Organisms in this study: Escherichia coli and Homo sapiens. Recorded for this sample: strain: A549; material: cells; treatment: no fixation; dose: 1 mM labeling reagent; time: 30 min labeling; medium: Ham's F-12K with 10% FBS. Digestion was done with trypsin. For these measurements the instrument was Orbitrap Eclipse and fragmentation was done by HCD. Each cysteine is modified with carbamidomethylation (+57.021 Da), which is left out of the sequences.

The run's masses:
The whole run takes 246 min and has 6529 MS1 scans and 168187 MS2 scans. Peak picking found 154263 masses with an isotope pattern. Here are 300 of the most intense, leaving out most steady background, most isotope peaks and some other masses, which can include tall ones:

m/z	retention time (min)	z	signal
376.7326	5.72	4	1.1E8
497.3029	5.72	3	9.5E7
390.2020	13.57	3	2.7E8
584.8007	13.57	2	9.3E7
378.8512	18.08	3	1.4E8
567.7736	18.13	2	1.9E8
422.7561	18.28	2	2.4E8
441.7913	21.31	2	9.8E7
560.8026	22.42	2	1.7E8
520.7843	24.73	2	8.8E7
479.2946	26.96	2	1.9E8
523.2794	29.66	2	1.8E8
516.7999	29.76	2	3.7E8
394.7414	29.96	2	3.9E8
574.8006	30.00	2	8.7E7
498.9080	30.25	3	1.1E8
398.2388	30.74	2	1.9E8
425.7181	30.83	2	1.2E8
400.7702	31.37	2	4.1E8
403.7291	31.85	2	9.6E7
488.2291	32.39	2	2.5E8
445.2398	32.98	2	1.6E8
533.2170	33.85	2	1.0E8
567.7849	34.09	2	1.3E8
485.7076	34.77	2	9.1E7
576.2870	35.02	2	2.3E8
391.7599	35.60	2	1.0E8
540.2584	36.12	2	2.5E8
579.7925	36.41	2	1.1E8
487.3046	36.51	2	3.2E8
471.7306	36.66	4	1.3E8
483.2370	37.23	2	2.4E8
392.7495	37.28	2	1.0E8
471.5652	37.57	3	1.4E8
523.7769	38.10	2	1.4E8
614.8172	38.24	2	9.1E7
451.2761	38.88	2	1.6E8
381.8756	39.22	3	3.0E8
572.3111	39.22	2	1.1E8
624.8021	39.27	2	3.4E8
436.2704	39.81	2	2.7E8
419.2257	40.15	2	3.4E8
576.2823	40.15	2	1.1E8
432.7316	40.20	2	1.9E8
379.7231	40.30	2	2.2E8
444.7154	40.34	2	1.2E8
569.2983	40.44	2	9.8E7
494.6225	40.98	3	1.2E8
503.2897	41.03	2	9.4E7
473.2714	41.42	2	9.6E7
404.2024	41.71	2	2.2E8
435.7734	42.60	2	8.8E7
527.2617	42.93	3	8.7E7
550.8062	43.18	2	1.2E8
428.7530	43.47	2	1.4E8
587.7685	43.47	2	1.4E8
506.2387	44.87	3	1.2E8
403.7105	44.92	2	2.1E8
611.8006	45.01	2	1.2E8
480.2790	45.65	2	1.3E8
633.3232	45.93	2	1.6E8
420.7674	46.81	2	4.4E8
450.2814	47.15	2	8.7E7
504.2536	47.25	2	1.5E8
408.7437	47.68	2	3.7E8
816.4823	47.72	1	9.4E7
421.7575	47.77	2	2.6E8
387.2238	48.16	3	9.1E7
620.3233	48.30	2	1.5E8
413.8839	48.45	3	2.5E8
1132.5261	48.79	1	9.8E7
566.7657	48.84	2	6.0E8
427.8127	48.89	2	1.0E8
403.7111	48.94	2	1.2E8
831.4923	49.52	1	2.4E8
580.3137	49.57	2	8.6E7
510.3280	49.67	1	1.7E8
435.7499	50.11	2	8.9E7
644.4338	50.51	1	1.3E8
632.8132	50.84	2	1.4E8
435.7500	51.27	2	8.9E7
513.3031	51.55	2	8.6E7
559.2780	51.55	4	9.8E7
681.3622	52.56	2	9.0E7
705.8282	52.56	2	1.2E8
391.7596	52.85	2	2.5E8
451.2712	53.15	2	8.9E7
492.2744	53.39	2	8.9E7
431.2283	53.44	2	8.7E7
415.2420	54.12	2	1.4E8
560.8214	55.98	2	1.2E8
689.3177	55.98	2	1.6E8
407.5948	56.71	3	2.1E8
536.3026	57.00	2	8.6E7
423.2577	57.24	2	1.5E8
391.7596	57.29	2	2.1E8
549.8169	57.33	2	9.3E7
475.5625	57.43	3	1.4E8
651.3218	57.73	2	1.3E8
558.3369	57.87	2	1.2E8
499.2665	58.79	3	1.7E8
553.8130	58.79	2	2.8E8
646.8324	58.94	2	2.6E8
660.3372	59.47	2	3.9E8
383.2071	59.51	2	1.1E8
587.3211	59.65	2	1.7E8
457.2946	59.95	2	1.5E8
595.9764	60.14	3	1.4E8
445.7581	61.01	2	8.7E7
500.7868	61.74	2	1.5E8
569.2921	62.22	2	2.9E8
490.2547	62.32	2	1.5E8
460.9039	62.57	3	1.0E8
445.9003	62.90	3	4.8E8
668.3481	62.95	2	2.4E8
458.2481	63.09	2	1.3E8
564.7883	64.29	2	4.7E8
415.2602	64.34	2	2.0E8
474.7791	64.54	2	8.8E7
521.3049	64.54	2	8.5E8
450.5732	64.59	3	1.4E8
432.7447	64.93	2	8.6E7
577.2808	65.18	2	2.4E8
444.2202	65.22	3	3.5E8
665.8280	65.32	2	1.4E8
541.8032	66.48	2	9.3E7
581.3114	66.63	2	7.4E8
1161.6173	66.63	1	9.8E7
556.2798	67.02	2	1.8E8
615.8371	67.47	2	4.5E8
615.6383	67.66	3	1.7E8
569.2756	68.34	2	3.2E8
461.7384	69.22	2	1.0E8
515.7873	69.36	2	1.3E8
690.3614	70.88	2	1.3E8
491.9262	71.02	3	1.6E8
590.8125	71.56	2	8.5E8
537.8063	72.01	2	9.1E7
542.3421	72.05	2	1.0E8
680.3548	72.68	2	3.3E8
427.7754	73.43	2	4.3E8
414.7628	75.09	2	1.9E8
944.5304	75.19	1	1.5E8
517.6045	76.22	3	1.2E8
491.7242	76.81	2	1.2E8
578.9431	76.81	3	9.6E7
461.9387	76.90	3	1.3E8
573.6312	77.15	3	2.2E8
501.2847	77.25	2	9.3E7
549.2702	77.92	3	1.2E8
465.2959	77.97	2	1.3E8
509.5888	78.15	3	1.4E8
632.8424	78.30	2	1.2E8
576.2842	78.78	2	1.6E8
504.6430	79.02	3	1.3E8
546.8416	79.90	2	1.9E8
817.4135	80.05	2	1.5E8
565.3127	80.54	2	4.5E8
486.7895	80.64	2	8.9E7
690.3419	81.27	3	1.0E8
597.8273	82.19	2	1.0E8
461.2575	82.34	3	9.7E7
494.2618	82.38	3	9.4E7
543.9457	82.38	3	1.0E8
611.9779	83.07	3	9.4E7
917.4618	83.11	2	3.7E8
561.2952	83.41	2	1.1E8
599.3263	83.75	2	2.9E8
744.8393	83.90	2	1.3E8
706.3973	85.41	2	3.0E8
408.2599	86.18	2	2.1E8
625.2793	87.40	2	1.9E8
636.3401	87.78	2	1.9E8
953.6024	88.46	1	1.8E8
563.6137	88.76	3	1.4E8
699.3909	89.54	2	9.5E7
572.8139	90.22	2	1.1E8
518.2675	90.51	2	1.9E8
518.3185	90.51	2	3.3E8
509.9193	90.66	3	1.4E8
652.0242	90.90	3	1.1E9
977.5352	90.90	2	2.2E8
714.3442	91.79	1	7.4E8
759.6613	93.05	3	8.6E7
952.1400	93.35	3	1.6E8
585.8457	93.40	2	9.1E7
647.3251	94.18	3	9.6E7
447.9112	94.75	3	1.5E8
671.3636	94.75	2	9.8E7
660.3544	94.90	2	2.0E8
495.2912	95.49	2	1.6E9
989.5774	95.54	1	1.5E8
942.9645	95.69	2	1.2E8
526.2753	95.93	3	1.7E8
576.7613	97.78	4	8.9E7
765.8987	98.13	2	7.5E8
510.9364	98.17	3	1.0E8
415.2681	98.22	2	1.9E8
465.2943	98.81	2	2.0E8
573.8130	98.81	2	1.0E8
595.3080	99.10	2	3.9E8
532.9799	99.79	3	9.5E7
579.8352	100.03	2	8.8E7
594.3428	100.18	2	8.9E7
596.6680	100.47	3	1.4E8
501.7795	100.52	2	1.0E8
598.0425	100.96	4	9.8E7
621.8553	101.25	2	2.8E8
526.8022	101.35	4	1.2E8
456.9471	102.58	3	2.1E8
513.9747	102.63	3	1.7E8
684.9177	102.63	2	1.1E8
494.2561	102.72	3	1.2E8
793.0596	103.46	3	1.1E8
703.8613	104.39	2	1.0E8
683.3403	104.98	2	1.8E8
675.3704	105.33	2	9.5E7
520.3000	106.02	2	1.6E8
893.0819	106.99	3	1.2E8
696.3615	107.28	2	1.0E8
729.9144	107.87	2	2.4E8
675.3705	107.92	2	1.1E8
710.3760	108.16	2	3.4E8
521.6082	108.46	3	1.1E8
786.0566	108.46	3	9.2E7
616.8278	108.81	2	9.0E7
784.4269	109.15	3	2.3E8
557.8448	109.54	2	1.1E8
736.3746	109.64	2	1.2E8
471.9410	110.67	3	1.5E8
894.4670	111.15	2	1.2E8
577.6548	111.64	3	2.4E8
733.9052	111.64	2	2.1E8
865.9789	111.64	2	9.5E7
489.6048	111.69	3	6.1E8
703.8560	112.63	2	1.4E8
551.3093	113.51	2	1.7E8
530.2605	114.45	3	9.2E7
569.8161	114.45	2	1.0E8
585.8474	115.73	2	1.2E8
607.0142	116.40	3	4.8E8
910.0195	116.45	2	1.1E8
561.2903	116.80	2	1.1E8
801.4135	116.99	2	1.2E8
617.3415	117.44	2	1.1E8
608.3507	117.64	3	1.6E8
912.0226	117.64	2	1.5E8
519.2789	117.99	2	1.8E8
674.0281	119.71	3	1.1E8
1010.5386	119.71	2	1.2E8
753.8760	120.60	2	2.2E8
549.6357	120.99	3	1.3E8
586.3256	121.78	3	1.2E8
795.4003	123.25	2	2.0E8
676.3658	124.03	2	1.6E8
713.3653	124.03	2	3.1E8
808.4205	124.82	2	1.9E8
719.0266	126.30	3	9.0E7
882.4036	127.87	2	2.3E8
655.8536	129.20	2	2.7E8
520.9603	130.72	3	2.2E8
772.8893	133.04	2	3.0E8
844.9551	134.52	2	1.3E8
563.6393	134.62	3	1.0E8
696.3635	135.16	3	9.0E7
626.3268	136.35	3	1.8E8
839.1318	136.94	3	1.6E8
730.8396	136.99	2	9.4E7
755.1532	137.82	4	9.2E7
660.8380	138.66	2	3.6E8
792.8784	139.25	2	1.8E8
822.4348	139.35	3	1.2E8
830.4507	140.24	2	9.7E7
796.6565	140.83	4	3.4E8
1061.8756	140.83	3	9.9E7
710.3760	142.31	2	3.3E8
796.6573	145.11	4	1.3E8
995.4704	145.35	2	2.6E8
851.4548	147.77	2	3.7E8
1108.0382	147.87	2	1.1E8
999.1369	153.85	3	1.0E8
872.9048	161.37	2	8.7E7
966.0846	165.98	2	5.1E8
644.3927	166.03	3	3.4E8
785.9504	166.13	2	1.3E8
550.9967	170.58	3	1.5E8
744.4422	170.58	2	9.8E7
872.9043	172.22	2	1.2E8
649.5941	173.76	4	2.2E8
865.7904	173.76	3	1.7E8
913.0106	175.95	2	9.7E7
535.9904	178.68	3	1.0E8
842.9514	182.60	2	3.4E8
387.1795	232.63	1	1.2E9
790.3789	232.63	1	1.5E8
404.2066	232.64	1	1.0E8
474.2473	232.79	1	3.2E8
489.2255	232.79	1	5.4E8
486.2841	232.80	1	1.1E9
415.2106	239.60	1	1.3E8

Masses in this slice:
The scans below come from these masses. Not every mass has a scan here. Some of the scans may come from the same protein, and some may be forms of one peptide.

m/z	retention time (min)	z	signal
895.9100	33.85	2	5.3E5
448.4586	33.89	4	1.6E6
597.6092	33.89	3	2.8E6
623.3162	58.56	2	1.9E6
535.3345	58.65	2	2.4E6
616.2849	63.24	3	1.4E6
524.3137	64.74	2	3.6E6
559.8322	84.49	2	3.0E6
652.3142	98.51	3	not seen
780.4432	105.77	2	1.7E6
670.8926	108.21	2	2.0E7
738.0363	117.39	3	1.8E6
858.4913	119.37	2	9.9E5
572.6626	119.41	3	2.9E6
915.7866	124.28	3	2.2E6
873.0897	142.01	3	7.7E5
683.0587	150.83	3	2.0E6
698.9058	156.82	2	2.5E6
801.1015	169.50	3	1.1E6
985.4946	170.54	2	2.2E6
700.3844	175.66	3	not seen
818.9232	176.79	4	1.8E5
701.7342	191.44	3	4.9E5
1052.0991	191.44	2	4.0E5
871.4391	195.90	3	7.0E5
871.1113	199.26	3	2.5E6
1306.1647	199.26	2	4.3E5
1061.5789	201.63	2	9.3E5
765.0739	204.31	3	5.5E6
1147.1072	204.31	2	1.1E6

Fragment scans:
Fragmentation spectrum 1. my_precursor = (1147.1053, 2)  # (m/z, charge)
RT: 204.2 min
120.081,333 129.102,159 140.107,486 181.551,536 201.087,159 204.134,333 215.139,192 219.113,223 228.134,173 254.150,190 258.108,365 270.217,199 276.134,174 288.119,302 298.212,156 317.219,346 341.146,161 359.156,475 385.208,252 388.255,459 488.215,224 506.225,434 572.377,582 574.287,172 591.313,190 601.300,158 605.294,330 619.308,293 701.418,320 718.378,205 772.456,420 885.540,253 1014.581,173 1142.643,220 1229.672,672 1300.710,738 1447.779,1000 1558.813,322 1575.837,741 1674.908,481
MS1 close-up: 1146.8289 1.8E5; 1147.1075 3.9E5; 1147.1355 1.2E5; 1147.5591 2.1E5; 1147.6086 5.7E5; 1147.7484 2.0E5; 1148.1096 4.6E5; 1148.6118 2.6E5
Putative peptide: ITGEAFVQFASQELAEK(+56.03)ALGK - strong, 90%
Matched peaks: 120.081: immonium F; 129.102: y1-H2O; 201.087: int(EA); 204.134: y2; 215.139: b2; 219.113: int(AF); 228.134: int(VQ); 254.150: b3-H2O; 258.108: int(QE); 276.134: int(QF); 288.119: int(TGE); 317.219: y3; 359.156: int(TGEA); 385.208: int(AEK(+56.03)); 388.255: y4; 572.377: y5; 591.313: a6; 601.300: b6-H2O; 619.308: b6; 701.418: y6; 718.378: b7; 772.456: y7; 885.540: y8; 1014.581: y9; 1142.643: y10; 1229.672: y11; 1300.710: y12; 1447.779: y13; 1558.813: y14-NH3; 1575.837: y14; 1674.908: y15

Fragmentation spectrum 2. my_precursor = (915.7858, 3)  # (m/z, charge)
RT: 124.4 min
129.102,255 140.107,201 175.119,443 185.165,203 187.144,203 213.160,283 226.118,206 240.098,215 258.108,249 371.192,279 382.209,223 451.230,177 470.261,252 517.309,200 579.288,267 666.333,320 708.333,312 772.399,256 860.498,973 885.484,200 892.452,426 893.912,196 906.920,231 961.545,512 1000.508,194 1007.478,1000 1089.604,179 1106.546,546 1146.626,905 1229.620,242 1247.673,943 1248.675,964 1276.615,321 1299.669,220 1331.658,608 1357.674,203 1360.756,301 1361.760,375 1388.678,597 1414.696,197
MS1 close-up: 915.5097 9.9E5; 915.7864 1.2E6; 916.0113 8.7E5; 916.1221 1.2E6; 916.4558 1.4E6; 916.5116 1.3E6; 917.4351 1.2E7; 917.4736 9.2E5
Putative peptide: KVGNPFELDTQQGPQVDK(+56.03)EQFER - strong, 90%
Matched peaks: 175.119: y1; 226.118: y3^2; 240.098: int(EQ-H2O); 258.108: int(EQ); 382.209: b4-NH3; 451.230: y3; 579.288: y4; 666.333: y10^2; 708.333: y5; 772.399: b7; 885.484: b8; 892.452: y6; 1000.508: b9; 1007.478: y7; 1106.546: y8; 1229.620: b11; 1331.658: y10; 1357.674: b12; 1388.678: y11; 1414.696: b13

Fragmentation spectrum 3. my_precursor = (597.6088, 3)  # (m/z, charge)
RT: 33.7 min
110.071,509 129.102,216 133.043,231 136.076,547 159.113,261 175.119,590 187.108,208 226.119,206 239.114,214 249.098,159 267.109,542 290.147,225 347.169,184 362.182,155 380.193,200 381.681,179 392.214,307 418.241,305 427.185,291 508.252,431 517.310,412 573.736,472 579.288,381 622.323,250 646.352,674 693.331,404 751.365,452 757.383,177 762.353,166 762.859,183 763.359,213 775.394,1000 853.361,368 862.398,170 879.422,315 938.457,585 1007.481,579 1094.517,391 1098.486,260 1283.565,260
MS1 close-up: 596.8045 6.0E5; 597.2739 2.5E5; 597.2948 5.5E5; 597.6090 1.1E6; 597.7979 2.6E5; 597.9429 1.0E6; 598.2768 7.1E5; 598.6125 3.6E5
Putative peptide: HELQANCYEEVKDR - very strong, 99%
Matched peaks: 110.071: immonium H; 133.043: immonium C(cam); 136.076: immonium Y; 175.119: y1; 239.114: a2; 249.098: b2-H2O; 267.109: b2; 290.147: y2; 347.169: b6^2; 362.182: b3-H2O; 380.193: b3; 418.241: y3; 427.185: b7^2; 508.252: b4; 517.310: y4; 579.288: b5; 646.352: y5; 693.331: b6; 757.383: y6-H2O; 762.859: y12^2; 763.359: y12^2 iso1; 775.394: y6; 853.361: b7; 938.457: y7; 1098.486: y8; 1283.565: y10

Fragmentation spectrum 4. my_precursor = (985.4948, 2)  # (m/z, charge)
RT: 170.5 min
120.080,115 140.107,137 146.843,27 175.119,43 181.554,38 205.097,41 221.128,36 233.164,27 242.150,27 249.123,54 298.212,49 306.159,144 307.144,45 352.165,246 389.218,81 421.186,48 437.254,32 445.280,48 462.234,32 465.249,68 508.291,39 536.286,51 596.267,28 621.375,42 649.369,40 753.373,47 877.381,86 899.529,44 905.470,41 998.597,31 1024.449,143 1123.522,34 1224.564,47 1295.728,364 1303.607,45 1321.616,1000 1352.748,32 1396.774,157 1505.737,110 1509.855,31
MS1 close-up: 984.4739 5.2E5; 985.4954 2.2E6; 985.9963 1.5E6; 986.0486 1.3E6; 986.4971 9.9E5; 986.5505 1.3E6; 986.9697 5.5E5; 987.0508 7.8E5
Putative peptide: GFFIK(+56.03)PTVFGGVQDDMR - strong, 90%
Matched peaks: 120.080: immonium F; 175.119: y1; 205.097: b2; 298.212: int(IK(+56.03)); 306.159: y2; 352.165: b3; 421.186: y3; 437.254: a4; 445.280: int(FIK(+56.03)); 465.249: b4; 621.375: a5; 649.369: b5; 753.373: y13^2; 877.381: y8; 1024.449: y9; 1123.522: y10; 1224.564: y11; 1303.607: y12-H2O; 1321.616: y12; 1505.737: y13

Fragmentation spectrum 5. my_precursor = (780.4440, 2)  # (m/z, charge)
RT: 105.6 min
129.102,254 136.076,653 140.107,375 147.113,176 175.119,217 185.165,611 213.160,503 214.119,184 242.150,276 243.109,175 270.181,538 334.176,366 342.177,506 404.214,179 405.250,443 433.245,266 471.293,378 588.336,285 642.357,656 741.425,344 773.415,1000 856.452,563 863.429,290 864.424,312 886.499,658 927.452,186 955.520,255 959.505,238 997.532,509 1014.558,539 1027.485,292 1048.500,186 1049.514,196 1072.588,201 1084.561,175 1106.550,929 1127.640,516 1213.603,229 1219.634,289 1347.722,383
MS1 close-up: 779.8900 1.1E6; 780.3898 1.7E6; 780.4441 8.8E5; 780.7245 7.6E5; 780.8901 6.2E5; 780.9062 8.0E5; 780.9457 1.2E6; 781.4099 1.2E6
Putative peptide: VLGYIQLGQK(+56.03)EGAK - strong, 90%
Matched peaks: 129.102: y1-H2O; 136.076: immonium Y; 147.113: y1; 185.165: a2; 213.160: b2; 242.150: int(IQ); 270.181: b3; 334.176: int(LGY); 404.214: y4; 405.250: a4; 433.245: b4; 588.336: y5; 773.415: y7; 886.499: y8; 955.520: b9-NH3; 997.532: y9-NH3; 1014.558: y9; 1127.640: y10; 1347.722: y12

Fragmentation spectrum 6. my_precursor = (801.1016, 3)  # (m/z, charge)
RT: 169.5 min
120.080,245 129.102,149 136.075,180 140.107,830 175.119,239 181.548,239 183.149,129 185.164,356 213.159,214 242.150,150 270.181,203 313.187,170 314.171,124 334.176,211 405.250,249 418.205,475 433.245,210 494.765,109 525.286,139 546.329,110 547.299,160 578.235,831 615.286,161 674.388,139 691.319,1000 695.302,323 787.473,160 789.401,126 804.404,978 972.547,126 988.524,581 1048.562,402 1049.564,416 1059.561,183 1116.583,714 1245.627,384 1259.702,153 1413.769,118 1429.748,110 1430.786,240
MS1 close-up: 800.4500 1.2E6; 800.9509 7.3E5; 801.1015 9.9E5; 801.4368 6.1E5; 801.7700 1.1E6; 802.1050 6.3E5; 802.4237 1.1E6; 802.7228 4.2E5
Against scan 5, the neutral mass is about 841.41 Da heavier. Recurring here: that scan's b2, b3 and b4. Moved by the same mass: that scan's y1 to 988.524 (y8 here), y4 to 1245.627 (y11 here), y5 to 1429.748 (y12 here).
Putative peptide: VLGYIQLGQK(+56.03)EGAK(+56.03)LLCGGER - strong, 90%
Matched peaks: 136.075: immonium Y; 175.119: y1; 185.164: a2; 213.159: b2; 242.150: int(IQ); 270.181: b3; 313.187: int(QK(+56.03)); 314.171: int(K(+56.03)E); 334.176: int(LGY); 405.250: a4; 418.205: y4; 433.245: b4; 494.765: y8^2; 546.329: b5; 578.235: y5; 674.388: b6; 691.319: y6; 787.473: b7; 804.404: y7; 972.547: b9; 988.524: y8; 1049.564: b19^2; 1059.561: y9; 1116.583: y10; 1245.627: y11; 1413.769: b13; 1429.748: y12

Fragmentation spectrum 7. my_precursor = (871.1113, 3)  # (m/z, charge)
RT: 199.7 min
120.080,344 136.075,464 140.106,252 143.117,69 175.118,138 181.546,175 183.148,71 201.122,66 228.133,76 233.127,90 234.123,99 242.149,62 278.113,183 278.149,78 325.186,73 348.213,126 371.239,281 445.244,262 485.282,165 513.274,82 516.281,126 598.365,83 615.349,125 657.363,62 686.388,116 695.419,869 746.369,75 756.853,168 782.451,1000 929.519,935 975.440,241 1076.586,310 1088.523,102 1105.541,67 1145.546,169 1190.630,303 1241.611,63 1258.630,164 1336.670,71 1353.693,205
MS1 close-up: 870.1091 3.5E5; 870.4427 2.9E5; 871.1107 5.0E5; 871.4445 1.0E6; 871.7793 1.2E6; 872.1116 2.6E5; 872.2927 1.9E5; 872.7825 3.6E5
Putative peptide: GLPYK(+56.03)ATENDIYNFFSPLNPVR - strong, 90%
Matched peaks: 120.080: immonium F; 136.075: immonium Y; 143.117: a2; 175.118: y1; 228.133: int(LN); 278.113: int(YN); 325.186: int(PLN); 348.213: y6^2; 371.239: y3; 445.244: int(PYK(+56.03)); 485.282: y4; 516.281: int(PYK(+56.03)A); 598.365: y5; 615.349: b5; 686.388: b6; 695.419: y6; 746.369: int(PYK(+56.03)ATE); 782.451: y7; 929.519: y8; 1076.586: y9; 1145.546: b10; 1190.630: y10; 1241.611: b11-NH3; 1258.630: b11; 1336.670: y11-NH3; 1353.693: y11

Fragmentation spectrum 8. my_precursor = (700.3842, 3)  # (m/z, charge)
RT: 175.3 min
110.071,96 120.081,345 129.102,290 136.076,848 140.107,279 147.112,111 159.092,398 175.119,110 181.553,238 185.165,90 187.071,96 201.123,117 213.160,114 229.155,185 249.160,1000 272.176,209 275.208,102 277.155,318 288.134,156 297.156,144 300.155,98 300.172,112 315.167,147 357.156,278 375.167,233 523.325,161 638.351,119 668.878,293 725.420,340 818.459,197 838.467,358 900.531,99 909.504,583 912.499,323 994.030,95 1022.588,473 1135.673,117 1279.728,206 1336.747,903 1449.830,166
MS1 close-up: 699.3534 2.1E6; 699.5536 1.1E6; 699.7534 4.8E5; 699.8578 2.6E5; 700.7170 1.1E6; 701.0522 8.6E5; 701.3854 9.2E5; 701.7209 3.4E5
Putative peptide: not identified

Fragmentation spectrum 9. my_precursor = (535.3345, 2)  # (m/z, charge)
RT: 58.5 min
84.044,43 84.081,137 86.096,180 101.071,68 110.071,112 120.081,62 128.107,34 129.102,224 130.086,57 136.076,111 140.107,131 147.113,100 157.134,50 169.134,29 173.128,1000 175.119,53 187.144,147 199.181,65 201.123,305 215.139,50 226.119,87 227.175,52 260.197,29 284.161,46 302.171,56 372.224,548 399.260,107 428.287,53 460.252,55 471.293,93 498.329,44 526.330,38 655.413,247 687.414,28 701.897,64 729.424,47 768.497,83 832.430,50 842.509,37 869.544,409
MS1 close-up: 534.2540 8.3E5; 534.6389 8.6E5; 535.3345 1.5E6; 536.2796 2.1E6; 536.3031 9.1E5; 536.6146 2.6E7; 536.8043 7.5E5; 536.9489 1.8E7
Putative peptide: TVTIK(+56.03)VPQK - strong, 90%
Matched peaks: 84.044: immonium Q-NH3; 84.081: immonium K-NH3; 86.096: immonium L/I; 101.071: immonium Q; 129.102: y1-H2O; 130.086: y1-NH3; 147.113: y1; 173.128: a2; 187.144: int(TI-CO); 201.123: b2; 215.139: int(TI); 226.119: int(PQ); 284.161: b3-H2O; 302.171: b3; 372.224: y3; 399.260: int(TIK(+56.03)); 471.293: y4; 498.329: int(VTIK(+56.03)); 526.330: parent-H2O^2; 655.413: y5; 768.497: y6; 869.544: y7

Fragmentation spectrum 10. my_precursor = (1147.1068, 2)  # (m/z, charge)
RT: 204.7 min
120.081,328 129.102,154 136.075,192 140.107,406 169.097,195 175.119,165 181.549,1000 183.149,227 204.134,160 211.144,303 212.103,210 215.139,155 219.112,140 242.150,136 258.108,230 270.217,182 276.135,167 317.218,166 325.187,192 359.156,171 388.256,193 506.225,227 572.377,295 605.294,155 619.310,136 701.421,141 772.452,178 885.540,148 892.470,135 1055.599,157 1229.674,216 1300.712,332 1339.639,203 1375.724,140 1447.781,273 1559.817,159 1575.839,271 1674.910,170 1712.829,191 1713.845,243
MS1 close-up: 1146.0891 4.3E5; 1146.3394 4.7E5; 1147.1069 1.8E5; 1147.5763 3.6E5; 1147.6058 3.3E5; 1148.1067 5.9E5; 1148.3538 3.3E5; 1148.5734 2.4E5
The same precursor as scan 1. The peaks in common include that scan's y6, y7, y8, y11, y12, y13, y14 and y15.
Putative peptide: ITGEAFVQFASQELAEK(+56.03)ALGK - strong, 90%
Matched peaks: 120.081: immonium F; 129.102: y1-H2O; 204.134: y2; 215.139: b2; 242.150: int(ALG); 258.108: int(GEA); 317.218: y3; 359.156: int(TGEA); 388.256: y4; 572.377: y5; 619.310: b6; 701.421: y6; 772.452: y7; 885.540: y8; 1229.674: y11; 1300.712: y12; 1447.781: y13; 1575.839: y14; 1674.910: y15

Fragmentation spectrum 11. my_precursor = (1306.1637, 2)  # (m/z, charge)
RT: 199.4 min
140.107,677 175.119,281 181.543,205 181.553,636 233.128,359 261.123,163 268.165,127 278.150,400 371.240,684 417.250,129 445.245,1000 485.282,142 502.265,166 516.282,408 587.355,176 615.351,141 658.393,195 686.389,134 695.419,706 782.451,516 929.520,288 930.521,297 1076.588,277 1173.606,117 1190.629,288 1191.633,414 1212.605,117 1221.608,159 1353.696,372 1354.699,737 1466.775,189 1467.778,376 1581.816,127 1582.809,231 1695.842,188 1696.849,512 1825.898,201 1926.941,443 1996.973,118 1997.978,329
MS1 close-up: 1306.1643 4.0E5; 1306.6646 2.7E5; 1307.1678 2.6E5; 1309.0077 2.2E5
Same neutral mass as scan 7, in a different charge state and at about the same time. Recurring here: that scan's y3, y4, y6, y7, y8, y9, y10 and y11.
Putative peptide: GLPYK(+56.03)ATENDIYNFFSPLNPVR - strong, 90%
Matched peaks: 175.119: y1; 268.165: b3; 371.240: y3; 445.245: int(PYK(+56.03)); 485.282: y4; 516.282: int(PYK(+56.03)A); 587.355: a5; 615.351: b5; 658.393: a6; 686.389: b6; 695.419: y6; 782.451: y7; 929.520: y8; 930.521: y8 iso1; 1076.588: y9; 1173.606: y10-NH3; 1190.629: y10; 1191.633: y10 iso1; 1212.605: y20-NH3^2; 1353.696: y11; 1466.775: y12; 1581.816: y13; 1582.809: y13 iso1; 1695.842: y14; 1996.973: y17

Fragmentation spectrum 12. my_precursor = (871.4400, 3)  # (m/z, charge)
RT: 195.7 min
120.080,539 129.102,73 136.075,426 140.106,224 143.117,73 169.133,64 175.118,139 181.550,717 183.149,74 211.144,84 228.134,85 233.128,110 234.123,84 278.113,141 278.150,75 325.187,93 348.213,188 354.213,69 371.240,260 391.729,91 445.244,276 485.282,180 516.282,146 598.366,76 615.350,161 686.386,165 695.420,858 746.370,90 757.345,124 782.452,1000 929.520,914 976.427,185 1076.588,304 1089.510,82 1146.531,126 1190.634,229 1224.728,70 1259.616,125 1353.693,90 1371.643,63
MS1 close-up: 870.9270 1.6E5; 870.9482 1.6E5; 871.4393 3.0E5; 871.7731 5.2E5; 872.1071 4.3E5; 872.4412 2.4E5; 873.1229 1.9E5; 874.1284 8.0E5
Putative peptide: none found

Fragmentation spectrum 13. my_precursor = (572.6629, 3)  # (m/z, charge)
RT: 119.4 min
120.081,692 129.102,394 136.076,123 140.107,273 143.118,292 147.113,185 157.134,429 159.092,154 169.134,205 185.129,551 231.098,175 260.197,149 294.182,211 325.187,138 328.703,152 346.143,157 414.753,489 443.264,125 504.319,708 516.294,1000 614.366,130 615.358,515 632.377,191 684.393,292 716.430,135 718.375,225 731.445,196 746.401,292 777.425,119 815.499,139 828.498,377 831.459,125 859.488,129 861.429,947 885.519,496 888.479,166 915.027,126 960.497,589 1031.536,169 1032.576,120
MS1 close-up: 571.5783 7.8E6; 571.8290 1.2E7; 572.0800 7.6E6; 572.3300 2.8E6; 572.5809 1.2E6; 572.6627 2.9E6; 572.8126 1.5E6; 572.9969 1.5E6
Putative peptide: IAKEEIFGPVQPLFK - very strong, 99%
Matched peaks: 120.081: immonium F; 129.102: y1-H2O; 147.113: y1; 157.134: a2; 185.129: b2; 294.182: y2; 325.187: int(PVQ); 414.753: y7^2; 443.264: y8^2; 504.319: y4; 632.377: y5; 684.393: b6; 731.445: y6; 828.498: y7; 831.459: b7; 885.519: y8; 888.479: b8

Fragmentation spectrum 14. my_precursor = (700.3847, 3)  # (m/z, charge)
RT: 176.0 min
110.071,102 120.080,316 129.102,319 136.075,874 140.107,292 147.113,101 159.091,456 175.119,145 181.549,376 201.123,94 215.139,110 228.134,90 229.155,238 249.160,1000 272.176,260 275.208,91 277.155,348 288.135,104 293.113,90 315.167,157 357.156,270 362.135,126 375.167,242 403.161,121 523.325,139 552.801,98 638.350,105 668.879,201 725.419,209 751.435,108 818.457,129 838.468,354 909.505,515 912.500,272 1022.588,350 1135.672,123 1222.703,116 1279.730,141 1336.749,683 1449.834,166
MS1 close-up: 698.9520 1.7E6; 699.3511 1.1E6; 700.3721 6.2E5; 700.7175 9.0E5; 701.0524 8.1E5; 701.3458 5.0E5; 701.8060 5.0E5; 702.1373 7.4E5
Putative peptide: no peptide assigned

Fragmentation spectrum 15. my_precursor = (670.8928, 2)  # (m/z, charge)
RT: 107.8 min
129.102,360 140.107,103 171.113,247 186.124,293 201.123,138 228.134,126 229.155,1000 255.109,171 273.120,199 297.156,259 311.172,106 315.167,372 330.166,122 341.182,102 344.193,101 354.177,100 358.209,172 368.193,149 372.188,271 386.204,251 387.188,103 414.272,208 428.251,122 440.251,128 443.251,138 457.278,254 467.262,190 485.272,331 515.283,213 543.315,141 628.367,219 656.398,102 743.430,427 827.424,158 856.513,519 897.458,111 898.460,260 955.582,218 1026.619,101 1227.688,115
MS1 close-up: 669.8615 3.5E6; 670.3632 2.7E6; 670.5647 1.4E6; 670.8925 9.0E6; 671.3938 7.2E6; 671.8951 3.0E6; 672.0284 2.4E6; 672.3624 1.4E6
Putative peptide: LGGSAVISLEGKPL - very strong, 99%
Matched peaks: 171.113: b2; 186.124: int(GK); 201.123: int(IS); 228.134: b3; 229.155: y2; 273.120: int(GGSA); 297.156: b4-H2O; 315.167: b4; 330.166: int(SLE); 358.209: a5; 368.193: b5-H2O; 386.204: b5; 387.188: int(SLEG); 414.272: y4; 428.251: int(LEGK); 443.251: int(ISLE); 457.278: a6; 467.262: b6-H2O; 485.272: b6; 543.315: y5; 656.398: y6; 743.430: y7; 856.513: y8; 955.582: y9; 1026.619: y10; 1227.688: y13

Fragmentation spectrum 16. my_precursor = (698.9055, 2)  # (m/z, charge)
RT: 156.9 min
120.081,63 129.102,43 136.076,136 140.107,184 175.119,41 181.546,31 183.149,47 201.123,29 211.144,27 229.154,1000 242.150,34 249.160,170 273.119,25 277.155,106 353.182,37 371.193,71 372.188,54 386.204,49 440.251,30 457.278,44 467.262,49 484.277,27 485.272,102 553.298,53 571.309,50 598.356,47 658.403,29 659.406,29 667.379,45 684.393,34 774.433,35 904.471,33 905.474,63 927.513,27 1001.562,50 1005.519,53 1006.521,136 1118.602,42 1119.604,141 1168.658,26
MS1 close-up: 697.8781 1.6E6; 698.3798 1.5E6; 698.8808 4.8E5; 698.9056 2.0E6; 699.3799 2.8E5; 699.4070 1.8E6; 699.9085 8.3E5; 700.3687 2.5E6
Putative peptide: LGGSAVISLEGK(+56.03)PL - weak, 40%
Matched peaks: 201.123: int(IS); 211.144: y2-H2O; 229.154: y2; 242.150: int(GK(+56.03)); 273.119: int(GGSA); 353.182: int(EGK(+56.03)-H2O); 371.193: int(EGK(+56.03)); 386.204: b5; 457.278: a6; 467.262: b6-H2O; 484.277: int(LEGK(+56.03)); 485.272: b6; 598.356: b7; 667.379: b8-H2O; 927.513: b10; 1168.658: b12

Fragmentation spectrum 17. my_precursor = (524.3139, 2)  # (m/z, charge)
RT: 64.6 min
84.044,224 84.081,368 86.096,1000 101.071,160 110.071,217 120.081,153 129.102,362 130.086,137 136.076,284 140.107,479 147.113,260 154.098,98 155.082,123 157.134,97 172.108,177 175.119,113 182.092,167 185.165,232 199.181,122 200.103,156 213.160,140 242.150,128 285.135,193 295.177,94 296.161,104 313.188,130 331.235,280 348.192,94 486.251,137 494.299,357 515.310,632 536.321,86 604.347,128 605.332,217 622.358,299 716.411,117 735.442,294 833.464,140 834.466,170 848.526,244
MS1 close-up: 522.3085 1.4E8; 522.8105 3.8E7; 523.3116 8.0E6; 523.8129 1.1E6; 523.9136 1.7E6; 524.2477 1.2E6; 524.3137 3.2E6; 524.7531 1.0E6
Putative peptide: QLALAEKFK - very strong, 98%
Matched peaks: 84.044: immonium E-H2O; 84.081: immonium K-NH3; 86.096: immonium L/I; 101.071: a1; 120.081: immonium F; 129.102: y1-H2O; 130.086: y1-NH3; 147.113: y1; 242.150: b2; 295.177: b3-H2O; 296.161: b3-NH3; 313.188: b3; 515.310: parent-H2O^2; 604.347: y5-H2O; 605.332: y5-NH3; 622.358: y5; 735.442: y6

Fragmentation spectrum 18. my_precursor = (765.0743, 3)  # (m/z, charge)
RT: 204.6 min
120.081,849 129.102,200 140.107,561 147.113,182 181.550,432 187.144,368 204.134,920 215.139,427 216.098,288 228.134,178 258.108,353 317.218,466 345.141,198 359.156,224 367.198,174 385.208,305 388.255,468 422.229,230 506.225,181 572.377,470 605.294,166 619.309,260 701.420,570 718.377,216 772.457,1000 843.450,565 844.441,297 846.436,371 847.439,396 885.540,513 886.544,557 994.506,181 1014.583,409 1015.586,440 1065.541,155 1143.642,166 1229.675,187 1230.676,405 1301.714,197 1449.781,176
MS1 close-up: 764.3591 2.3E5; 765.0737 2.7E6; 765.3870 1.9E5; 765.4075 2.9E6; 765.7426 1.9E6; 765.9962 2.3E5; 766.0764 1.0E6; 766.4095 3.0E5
Same neutral mass as scan 10, in a different charge state and at about the same time. The peaks in common include scan 10's y2, y3, y4, y5, y6, y7, y8 and y11.
Putative peptide: ITGEAFVQFASQELAEK(+56.03)ALGK - strong, 90%
Matched peaks: 120.081: immonium F; 129.102: y1-H2O; 147.113: y1; 187.144: a2; 204.134: y2; 215.139: b2; 216.098: int(SQ); 228.134: int(VQ); 258.108: int(QE); 317.218: y3; 345.141: int(SQE); 359.156: int(TGEA); 367.198: int(AEK(+56.03)-H2O); 385.208: int(AEK(+56.03)); 388.255: y4; 572.377: y5; 619.309: b6; 701.420: y6; 718.377: b7; 772.457: y7; 846.436: b8; 847.439: b8 iso1; 885.540: y8; 886.544: y8 iso1; 1014.583: y9; 1015.586: y9 iso1; 1065.541: b20-NH3^2; 1229.675: y11

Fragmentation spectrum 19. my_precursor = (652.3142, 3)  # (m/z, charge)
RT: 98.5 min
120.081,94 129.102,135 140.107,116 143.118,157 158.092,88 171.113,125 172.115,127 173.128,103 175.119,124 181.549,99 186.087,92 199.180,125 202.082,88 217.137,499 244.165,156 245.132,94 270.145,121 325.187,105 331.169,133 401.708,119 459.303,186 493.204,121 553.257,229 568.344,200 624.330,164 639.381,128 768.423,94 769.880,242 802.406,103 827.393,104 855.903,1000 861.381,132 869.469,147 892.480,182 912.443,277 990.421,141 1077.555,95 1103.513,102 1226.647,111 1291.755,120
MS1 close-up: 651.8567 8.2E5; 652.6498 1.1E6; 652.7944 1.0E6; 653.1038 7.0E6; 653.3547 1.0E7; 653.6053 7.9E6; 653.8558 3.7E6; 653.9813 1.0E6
Putative peptide: MLGN(+0.98)GRLEAMCFDGVKR - strong, 90%
Matched peaks: 120.081: immonium F; 143.118: int(LG-CO); 158.092: y1-NH3; 171.113: int(LG); 175.119: y1; 217.137: a2; 245.132: b2; 459.303: y4; 769.880: y13^2; 827.393: y14^2; 855.903: y15^2; 912.443: y16^2

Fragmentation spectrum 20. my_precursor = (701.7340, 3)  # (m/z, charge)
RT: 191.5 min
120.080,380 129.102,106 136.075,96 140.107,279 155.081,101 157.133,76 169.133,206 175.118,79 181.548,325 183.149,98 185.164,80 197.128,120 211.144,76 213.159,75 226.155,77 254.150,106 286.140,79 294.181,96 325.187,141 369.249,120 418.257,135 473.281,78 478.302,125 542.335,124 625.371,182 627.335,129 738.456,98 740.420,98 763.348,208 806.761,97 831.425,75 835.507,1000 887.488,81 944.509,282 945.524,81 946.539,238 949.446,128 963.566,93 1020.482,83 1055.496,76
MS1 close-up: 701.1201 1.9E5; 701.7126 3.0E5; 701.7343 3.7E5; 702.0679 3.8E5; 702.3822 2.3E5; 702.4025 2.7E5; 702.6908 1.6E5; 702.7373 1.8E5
Putative peptide: IAK(+56.03)EEIFGPVQPLFK(+56.03)FK - strong, 85%
Matched peaks: 120.080: immonium F; 129.102: y1-H2O; 155.081: int(GP); 157.133: a2; 169.133: int(PV-CO); 183.149: int(PL-CO); 197.128: int(PV); 211.144: int(PL); 254.150: int(GPV); 294.181: y2; 325.187: int(PVQ); 369.249: b3; 418.257: y6^2; 478.302: y3; 542.335: int(PLFK(+56.03)); 625.371: y4; 627.335: b5; 738.456: y5; 740.420: b6; 835.507: y6; 887.488: b7; 944.509: b8; 946.539: y7-NH3; 963.566: y7

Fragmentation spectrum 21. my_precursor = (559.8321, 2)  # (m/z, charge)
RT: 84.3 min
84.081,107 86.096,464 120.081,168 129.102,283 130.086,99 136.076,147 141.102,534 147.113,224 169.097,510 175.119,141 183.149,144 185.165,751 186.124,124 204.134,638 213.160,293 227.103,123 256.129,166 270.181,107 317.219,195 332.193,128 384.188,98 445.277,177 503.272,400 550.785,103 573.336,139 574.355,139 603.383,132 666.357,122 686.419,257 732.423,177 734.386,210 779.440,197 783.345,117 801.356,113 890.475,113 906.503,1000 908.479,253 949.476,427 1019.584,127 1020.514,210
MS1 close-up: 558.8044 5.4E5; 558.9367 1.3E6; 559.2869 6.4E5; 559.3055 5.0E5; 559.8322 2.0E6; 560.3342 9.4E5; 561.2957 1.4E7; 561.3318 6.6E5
Compared with scan 5, this peptide measures about 441.22 Da lighter. Shared peaks include that scan's b2, b3 and y1. Shifted by that mass: that scan's y7 to 332.193 (y3 here), y8 to 445.277 (y4 here), y9 to 573.336 (y5 here), y10 to 686.419 (y6 here), y12 to 906.503 (y8 here).
Putative peptide: VLGYIQLGQK - very strong, 98%
Matched peaks: 84.081: immonium K-NH3; 86.096: immonium L/I; 129.102: y1-H2O; 130.086: y1-NH3; 136.076: immonium Y; 147.113: y1; 185.165: a2; 213.160: b2; 270.181: b3; 332.193: y3; 445.277: y4; 573.336: y5; 686.419: y6; 906.503: y8; 1019.584: y9

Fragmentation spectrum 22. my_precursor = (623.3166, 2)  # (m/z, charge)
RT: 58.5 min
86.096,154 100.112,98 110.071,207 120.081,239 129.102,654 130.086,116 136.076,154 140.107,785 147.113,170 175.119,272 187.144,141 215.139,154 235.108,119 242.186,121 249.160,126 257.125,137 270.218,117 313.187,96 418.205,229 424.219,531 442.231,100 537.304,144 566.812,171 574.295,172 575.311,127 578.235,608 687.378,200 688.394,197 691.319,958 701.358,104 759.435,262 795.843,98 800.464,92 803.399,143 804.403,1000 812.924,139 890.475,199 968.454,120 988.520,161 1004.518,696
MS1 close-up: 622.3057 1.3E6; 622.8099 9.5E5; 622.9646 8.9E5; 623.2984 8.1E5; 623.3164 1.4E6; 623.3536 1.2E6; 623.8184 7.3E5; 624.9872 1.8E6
Against scan 6, this peptide measures about 1155.66 Da lighter. Shared peaks include that scan's y1, y4, y5, y6, y7 and y8.
Putative peptide: EGAK(+56.03)LLCGGER - strong, 90%
Matched peaks: 86.096: immonium L/I; 175.119: y1; 313.187: int(GAK(+56.03)); 418.205: y4; 424.219: b4-H2O; 442.231: b4; 537.304: b5-H2O; 578.235: y5; 691.319: y6; 804.403: y7; 988.520: y8

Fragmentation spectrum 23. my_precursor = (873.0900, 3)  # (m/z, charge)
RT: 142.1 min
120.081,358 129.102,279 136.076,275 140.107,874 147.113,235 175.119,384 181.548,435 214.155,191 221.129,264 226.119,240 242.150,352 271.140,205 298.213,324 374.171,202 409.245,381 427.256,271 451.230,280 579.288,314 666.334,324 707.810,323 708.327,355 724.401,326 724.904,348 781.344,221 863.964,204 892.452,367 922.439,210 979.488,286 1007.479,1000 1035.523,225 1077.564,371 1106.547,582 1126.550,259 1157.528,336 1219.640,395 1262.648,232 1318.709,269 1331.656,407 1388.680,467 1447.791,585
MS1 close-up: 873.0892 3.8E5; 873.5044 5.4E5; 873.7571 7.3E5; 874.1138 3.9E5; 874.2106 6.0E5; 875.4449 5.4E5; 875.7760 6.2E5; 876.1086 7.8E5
Putative peptide: VGNPFELDTQQGPQVDK(+56.03)EQFER - weak, 40%
Matched peaks: 120.081: immonium F; 129.102: a2; 175.119: y1; 226.119: y3^2; 271.140: b3; 374.171: int(PFE); 451.230: y3; 579.288: y4; 666.334: y10^2; 708.327: y5; 892.452: y6; 1007.479: y7; 1106.547: y8; 1331.656: y10; 1388.680: y11

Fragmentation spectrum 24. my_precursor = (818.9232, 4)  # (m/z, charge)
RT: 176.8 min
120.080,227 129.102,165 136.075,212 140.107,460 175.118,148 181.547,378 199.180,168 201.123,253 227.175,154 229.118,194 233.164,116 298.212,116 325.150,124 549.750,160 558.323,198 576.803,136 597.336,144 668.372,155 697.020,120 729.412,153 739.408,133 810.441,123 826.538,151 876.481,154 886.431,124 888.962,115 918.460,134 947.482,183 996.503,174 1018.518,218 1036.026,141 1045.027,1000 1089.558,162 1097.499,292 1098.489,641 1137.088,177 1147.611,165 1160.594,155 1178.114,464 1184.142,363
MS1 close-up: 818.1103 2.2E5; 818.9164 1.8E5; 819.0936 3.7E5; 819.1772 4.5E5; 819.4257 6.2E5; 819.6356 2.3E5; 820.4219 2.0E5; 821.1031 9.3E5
Putative peptide: not identified

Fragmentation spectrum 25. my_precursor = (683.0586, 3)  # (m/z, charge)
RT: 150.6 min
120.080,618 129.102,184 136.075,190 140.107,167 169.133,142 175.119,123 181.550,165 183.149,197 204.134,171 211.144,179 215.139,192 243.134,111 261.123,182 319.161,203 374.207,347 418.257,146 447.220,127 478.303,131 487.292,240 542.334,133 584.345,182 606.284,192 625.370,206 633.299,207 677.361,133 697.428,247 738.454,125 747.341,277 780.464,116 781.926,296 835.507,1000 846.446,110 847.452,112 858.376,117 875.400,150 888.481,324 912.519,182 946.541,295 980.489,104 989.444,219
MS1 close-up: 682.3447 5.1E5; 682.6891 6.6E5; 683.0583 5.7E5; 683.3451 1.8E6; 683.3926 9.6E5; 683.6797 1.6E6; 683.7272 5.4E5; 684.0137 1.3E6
Putative peptide: IAKEEIFGPVQPLFK(+56.03)FK - very weak, 30%; alternatively IAKEEIFGPVQPLFKFK(+56.03) - very weak, 10%
Same sequence; the site is what is uncertain.
Matched peaks (best match): 120.080: immonium F; 129.102: y1-H2O; 418.257: y6^2; 478.303: y3; 542.334: int(PLFK(+56.03)); 625.370: y4; 738.454: y5; 835.507: y6; 888.481: b8; 946.541: y7-NH3

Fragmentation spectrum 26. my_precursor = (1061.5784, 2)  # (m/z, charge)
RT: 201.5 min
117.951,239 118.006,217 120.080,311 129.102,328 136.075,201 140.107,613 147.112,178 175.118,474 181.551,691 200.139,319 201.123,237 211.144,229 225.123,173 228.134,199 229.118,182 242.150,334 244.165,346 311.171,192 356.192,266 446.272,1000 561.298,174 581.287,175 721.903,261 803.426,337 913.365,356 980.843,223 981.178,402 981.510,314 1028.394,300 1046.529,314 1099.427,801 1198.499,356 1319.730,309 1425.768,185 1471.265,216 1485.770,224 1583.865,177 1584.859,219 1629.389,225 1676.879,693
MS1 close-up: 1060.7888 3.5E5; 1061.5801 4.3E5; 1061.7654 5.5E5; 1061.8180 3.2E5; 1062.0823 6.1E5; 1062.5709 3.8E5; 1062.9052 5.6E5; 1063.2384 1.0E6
Putative peptide: unknown

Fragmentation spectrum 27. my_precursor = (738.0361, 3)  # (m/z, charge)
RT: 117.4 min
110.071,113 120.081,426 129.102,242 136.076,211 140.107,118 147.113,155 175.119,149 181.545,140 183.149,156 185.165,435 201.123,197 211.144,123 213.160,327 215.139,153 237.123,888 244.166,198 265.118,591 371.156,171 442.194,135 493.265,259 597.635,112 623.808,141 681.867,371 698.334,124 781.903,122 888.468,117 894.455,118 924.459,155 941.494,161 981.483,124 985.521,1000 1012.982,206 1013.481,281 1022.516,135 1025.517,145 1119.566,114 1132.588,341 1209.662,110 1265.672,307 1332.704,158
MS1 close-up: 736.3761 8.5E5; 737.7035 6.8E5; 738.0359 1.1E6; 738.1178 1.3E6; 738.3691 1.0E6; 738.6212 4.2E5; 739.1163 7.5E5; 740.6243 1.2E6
Putative peptide: TYVGPMTESLFPGYHTK(+56.03)AR with an M+1 precursor - weak, 40%
Matched peaks: 110.071: immonium H; 120.081: immonium F; 136.076: immonium Y; 175.119: y1; 201.123: int(SL); 237.123: a2; 265.118: b2; 493.265: y8^2; 781.903: y13^2; 888.468: y7; 924.459: y16^2; 985.521: y8; 1132.588: y9; 1332.704: y11

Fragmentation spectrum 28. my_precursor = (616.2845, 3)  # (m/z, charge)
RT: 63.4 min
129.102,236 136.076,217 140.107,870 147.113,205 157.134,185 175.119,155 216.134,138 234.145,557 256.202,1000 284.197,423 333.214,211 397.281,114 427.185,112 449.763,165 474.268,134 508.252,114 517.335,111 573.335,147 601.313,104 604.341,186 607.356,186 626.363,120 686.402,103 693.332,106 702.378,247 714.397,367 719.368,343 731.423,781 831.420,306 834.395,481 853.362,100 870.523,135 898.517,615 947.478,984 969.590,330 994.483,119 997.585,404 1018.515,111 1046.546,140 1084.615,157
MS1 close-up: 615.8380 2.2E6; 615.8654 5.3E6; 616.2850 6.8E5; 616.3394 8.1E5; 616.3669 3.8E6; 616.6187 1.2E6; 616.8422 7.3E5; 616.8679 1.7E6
Against scan 3, this peptide measures about 56.03 Da heavier. The peaks in common include scan 3's b4, b6, b7, b7^2 and y1. Shifted by that mass: that scan's y3 to 474.268, y4 to 573.335, y5 to 702.378, y6 to 831.420, y7 to 994.483.
Putative peptide: HELQANCYEEVK(+56.03)DR - strong, 85%
Matched peaks: 136.076: immonium Y; 175.119: y1; 427.185: b7^2; 474.268: y3; 508.252: b4; 573.335: y4; 693.332: b6; 702.378: y5; 831.420: y6; 853.362: b7; 994.483: y7

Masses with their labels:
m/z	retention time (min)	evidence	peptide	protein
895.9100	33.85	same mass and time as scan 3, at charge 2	HELQANCYEEVKDR	CFL1
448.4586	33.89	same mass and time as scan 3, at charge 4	HELQANCYEEVKDR	CFL1
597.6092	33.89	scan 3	HELQANCYEEVKDR	CFL1
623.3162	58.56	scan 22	EGAK(+56.03)LLCGGER	ALDH1B1
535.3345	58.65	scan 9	TVTIK(+56.03)VPQK	ALDH1B1
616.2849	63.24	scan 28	HELQANCYEEVK(+56.03)DR	CFL1
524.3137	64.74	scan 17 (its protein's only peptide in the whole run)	QLALAEKFK	RRP36 (rests on one peptide)
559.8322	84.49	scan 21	VLGYIQLGQK	ALDH1B1
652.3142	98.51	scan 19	MLGN(+0.98)GRLEAMCFDGVKR	EIF1AX
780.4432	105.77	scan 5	VLGYIQLGQK(+56.03)EGAK	ALDH1B1
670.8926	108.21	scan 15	LGGSAVISLEGKPL	CFL1
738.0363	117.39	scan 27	TYVGPMTESLFPGYHTK(+56.03)AR with an M+1 precursor (only a guess)	PLOD3, if the peptide is right
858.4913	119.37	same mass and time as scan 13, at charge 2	IAKEEIFGPVQPLFK	ALDH1B1
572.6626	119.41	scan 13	IAKEEIFGPVQPLFK	ALDH1B1
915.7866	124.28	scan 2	KVGNPFELDTQQGPQVDK(+56.03)EQFER	ALDH1B1
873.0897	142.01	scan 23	VGNPFELDTQQGPQVDK(+56.03)EQFER (only a guess)	ALDH1B1, if the peptide is right
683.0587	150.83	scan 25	IAKEEIFGPVQPLFK(+56.03)FK (only a guess)	ALDH1B1, if the peptide is right
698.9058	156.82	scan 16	LGGSAVISLEGK(+56.03)PL (only a guess)	CFL1, if the peptide is right
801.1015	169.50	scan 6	VLGYIQLGQK(+56.03)EGAK(+56.03)LLCGGER	ALDH1B1
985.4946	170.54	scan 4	GFFIK(+56.03)PTVFGGVQDDMR	ALDH1B1
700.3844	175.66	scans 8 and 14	unlabelled	-
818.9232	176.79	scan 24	unlabelled	-
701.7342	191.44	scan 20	IAK(+56.03)EEIFGPVQPLFK(+56.03)FK	ALDH1B1
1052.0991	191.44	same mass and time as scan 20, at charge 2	IAK(+56.03)EEIFGPVQPLFK(+56.03)FK	ALDH1B1
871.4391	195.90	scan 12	unlabelled	-
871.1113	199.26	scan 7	GLPYK(+56.03)ATENDIYNFFSPLNPVR	HNRNPF
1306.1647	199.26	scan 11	GLPYK(+56.03)ATENDIYNFFSPLNPVR	HNRNPF
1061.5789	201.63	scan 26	unlabelled	-
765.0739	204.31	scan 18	ITGEAFVQFASQELAEK(+56.03)ALGK	HNRNPF
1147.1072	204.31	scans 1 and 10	ITGEAFVQFASQELAEK(+56.03)ALGK	HNRNPF

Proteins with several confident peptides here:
- Scans 1, 7, 10, 11 and 18: 2 peptides of Heterogeneous nuclear ribonucleoprotein F (HNRNPF, P52597). These scans cover residues 151-171 and 295-316 of its 415 residues.
- Scans 2, 4, 5, 6, 9, 13, 20, 21 and 22: 9 peptides of Aldehyde dehydrogenase X, mitochondrial (ALDH1B1, P30837). These scans cover residues 347-390, 395-428 and 507-515 of its 517 residues. Scans 23 and 25 may belong here too.
- Scans 3, 15 and 28: 2 peptides of Cofilin-1 (CFL1, P23528). These scans cover residues 133-146 and 153-166 of its 166 residues. Scan 16 may belong here too.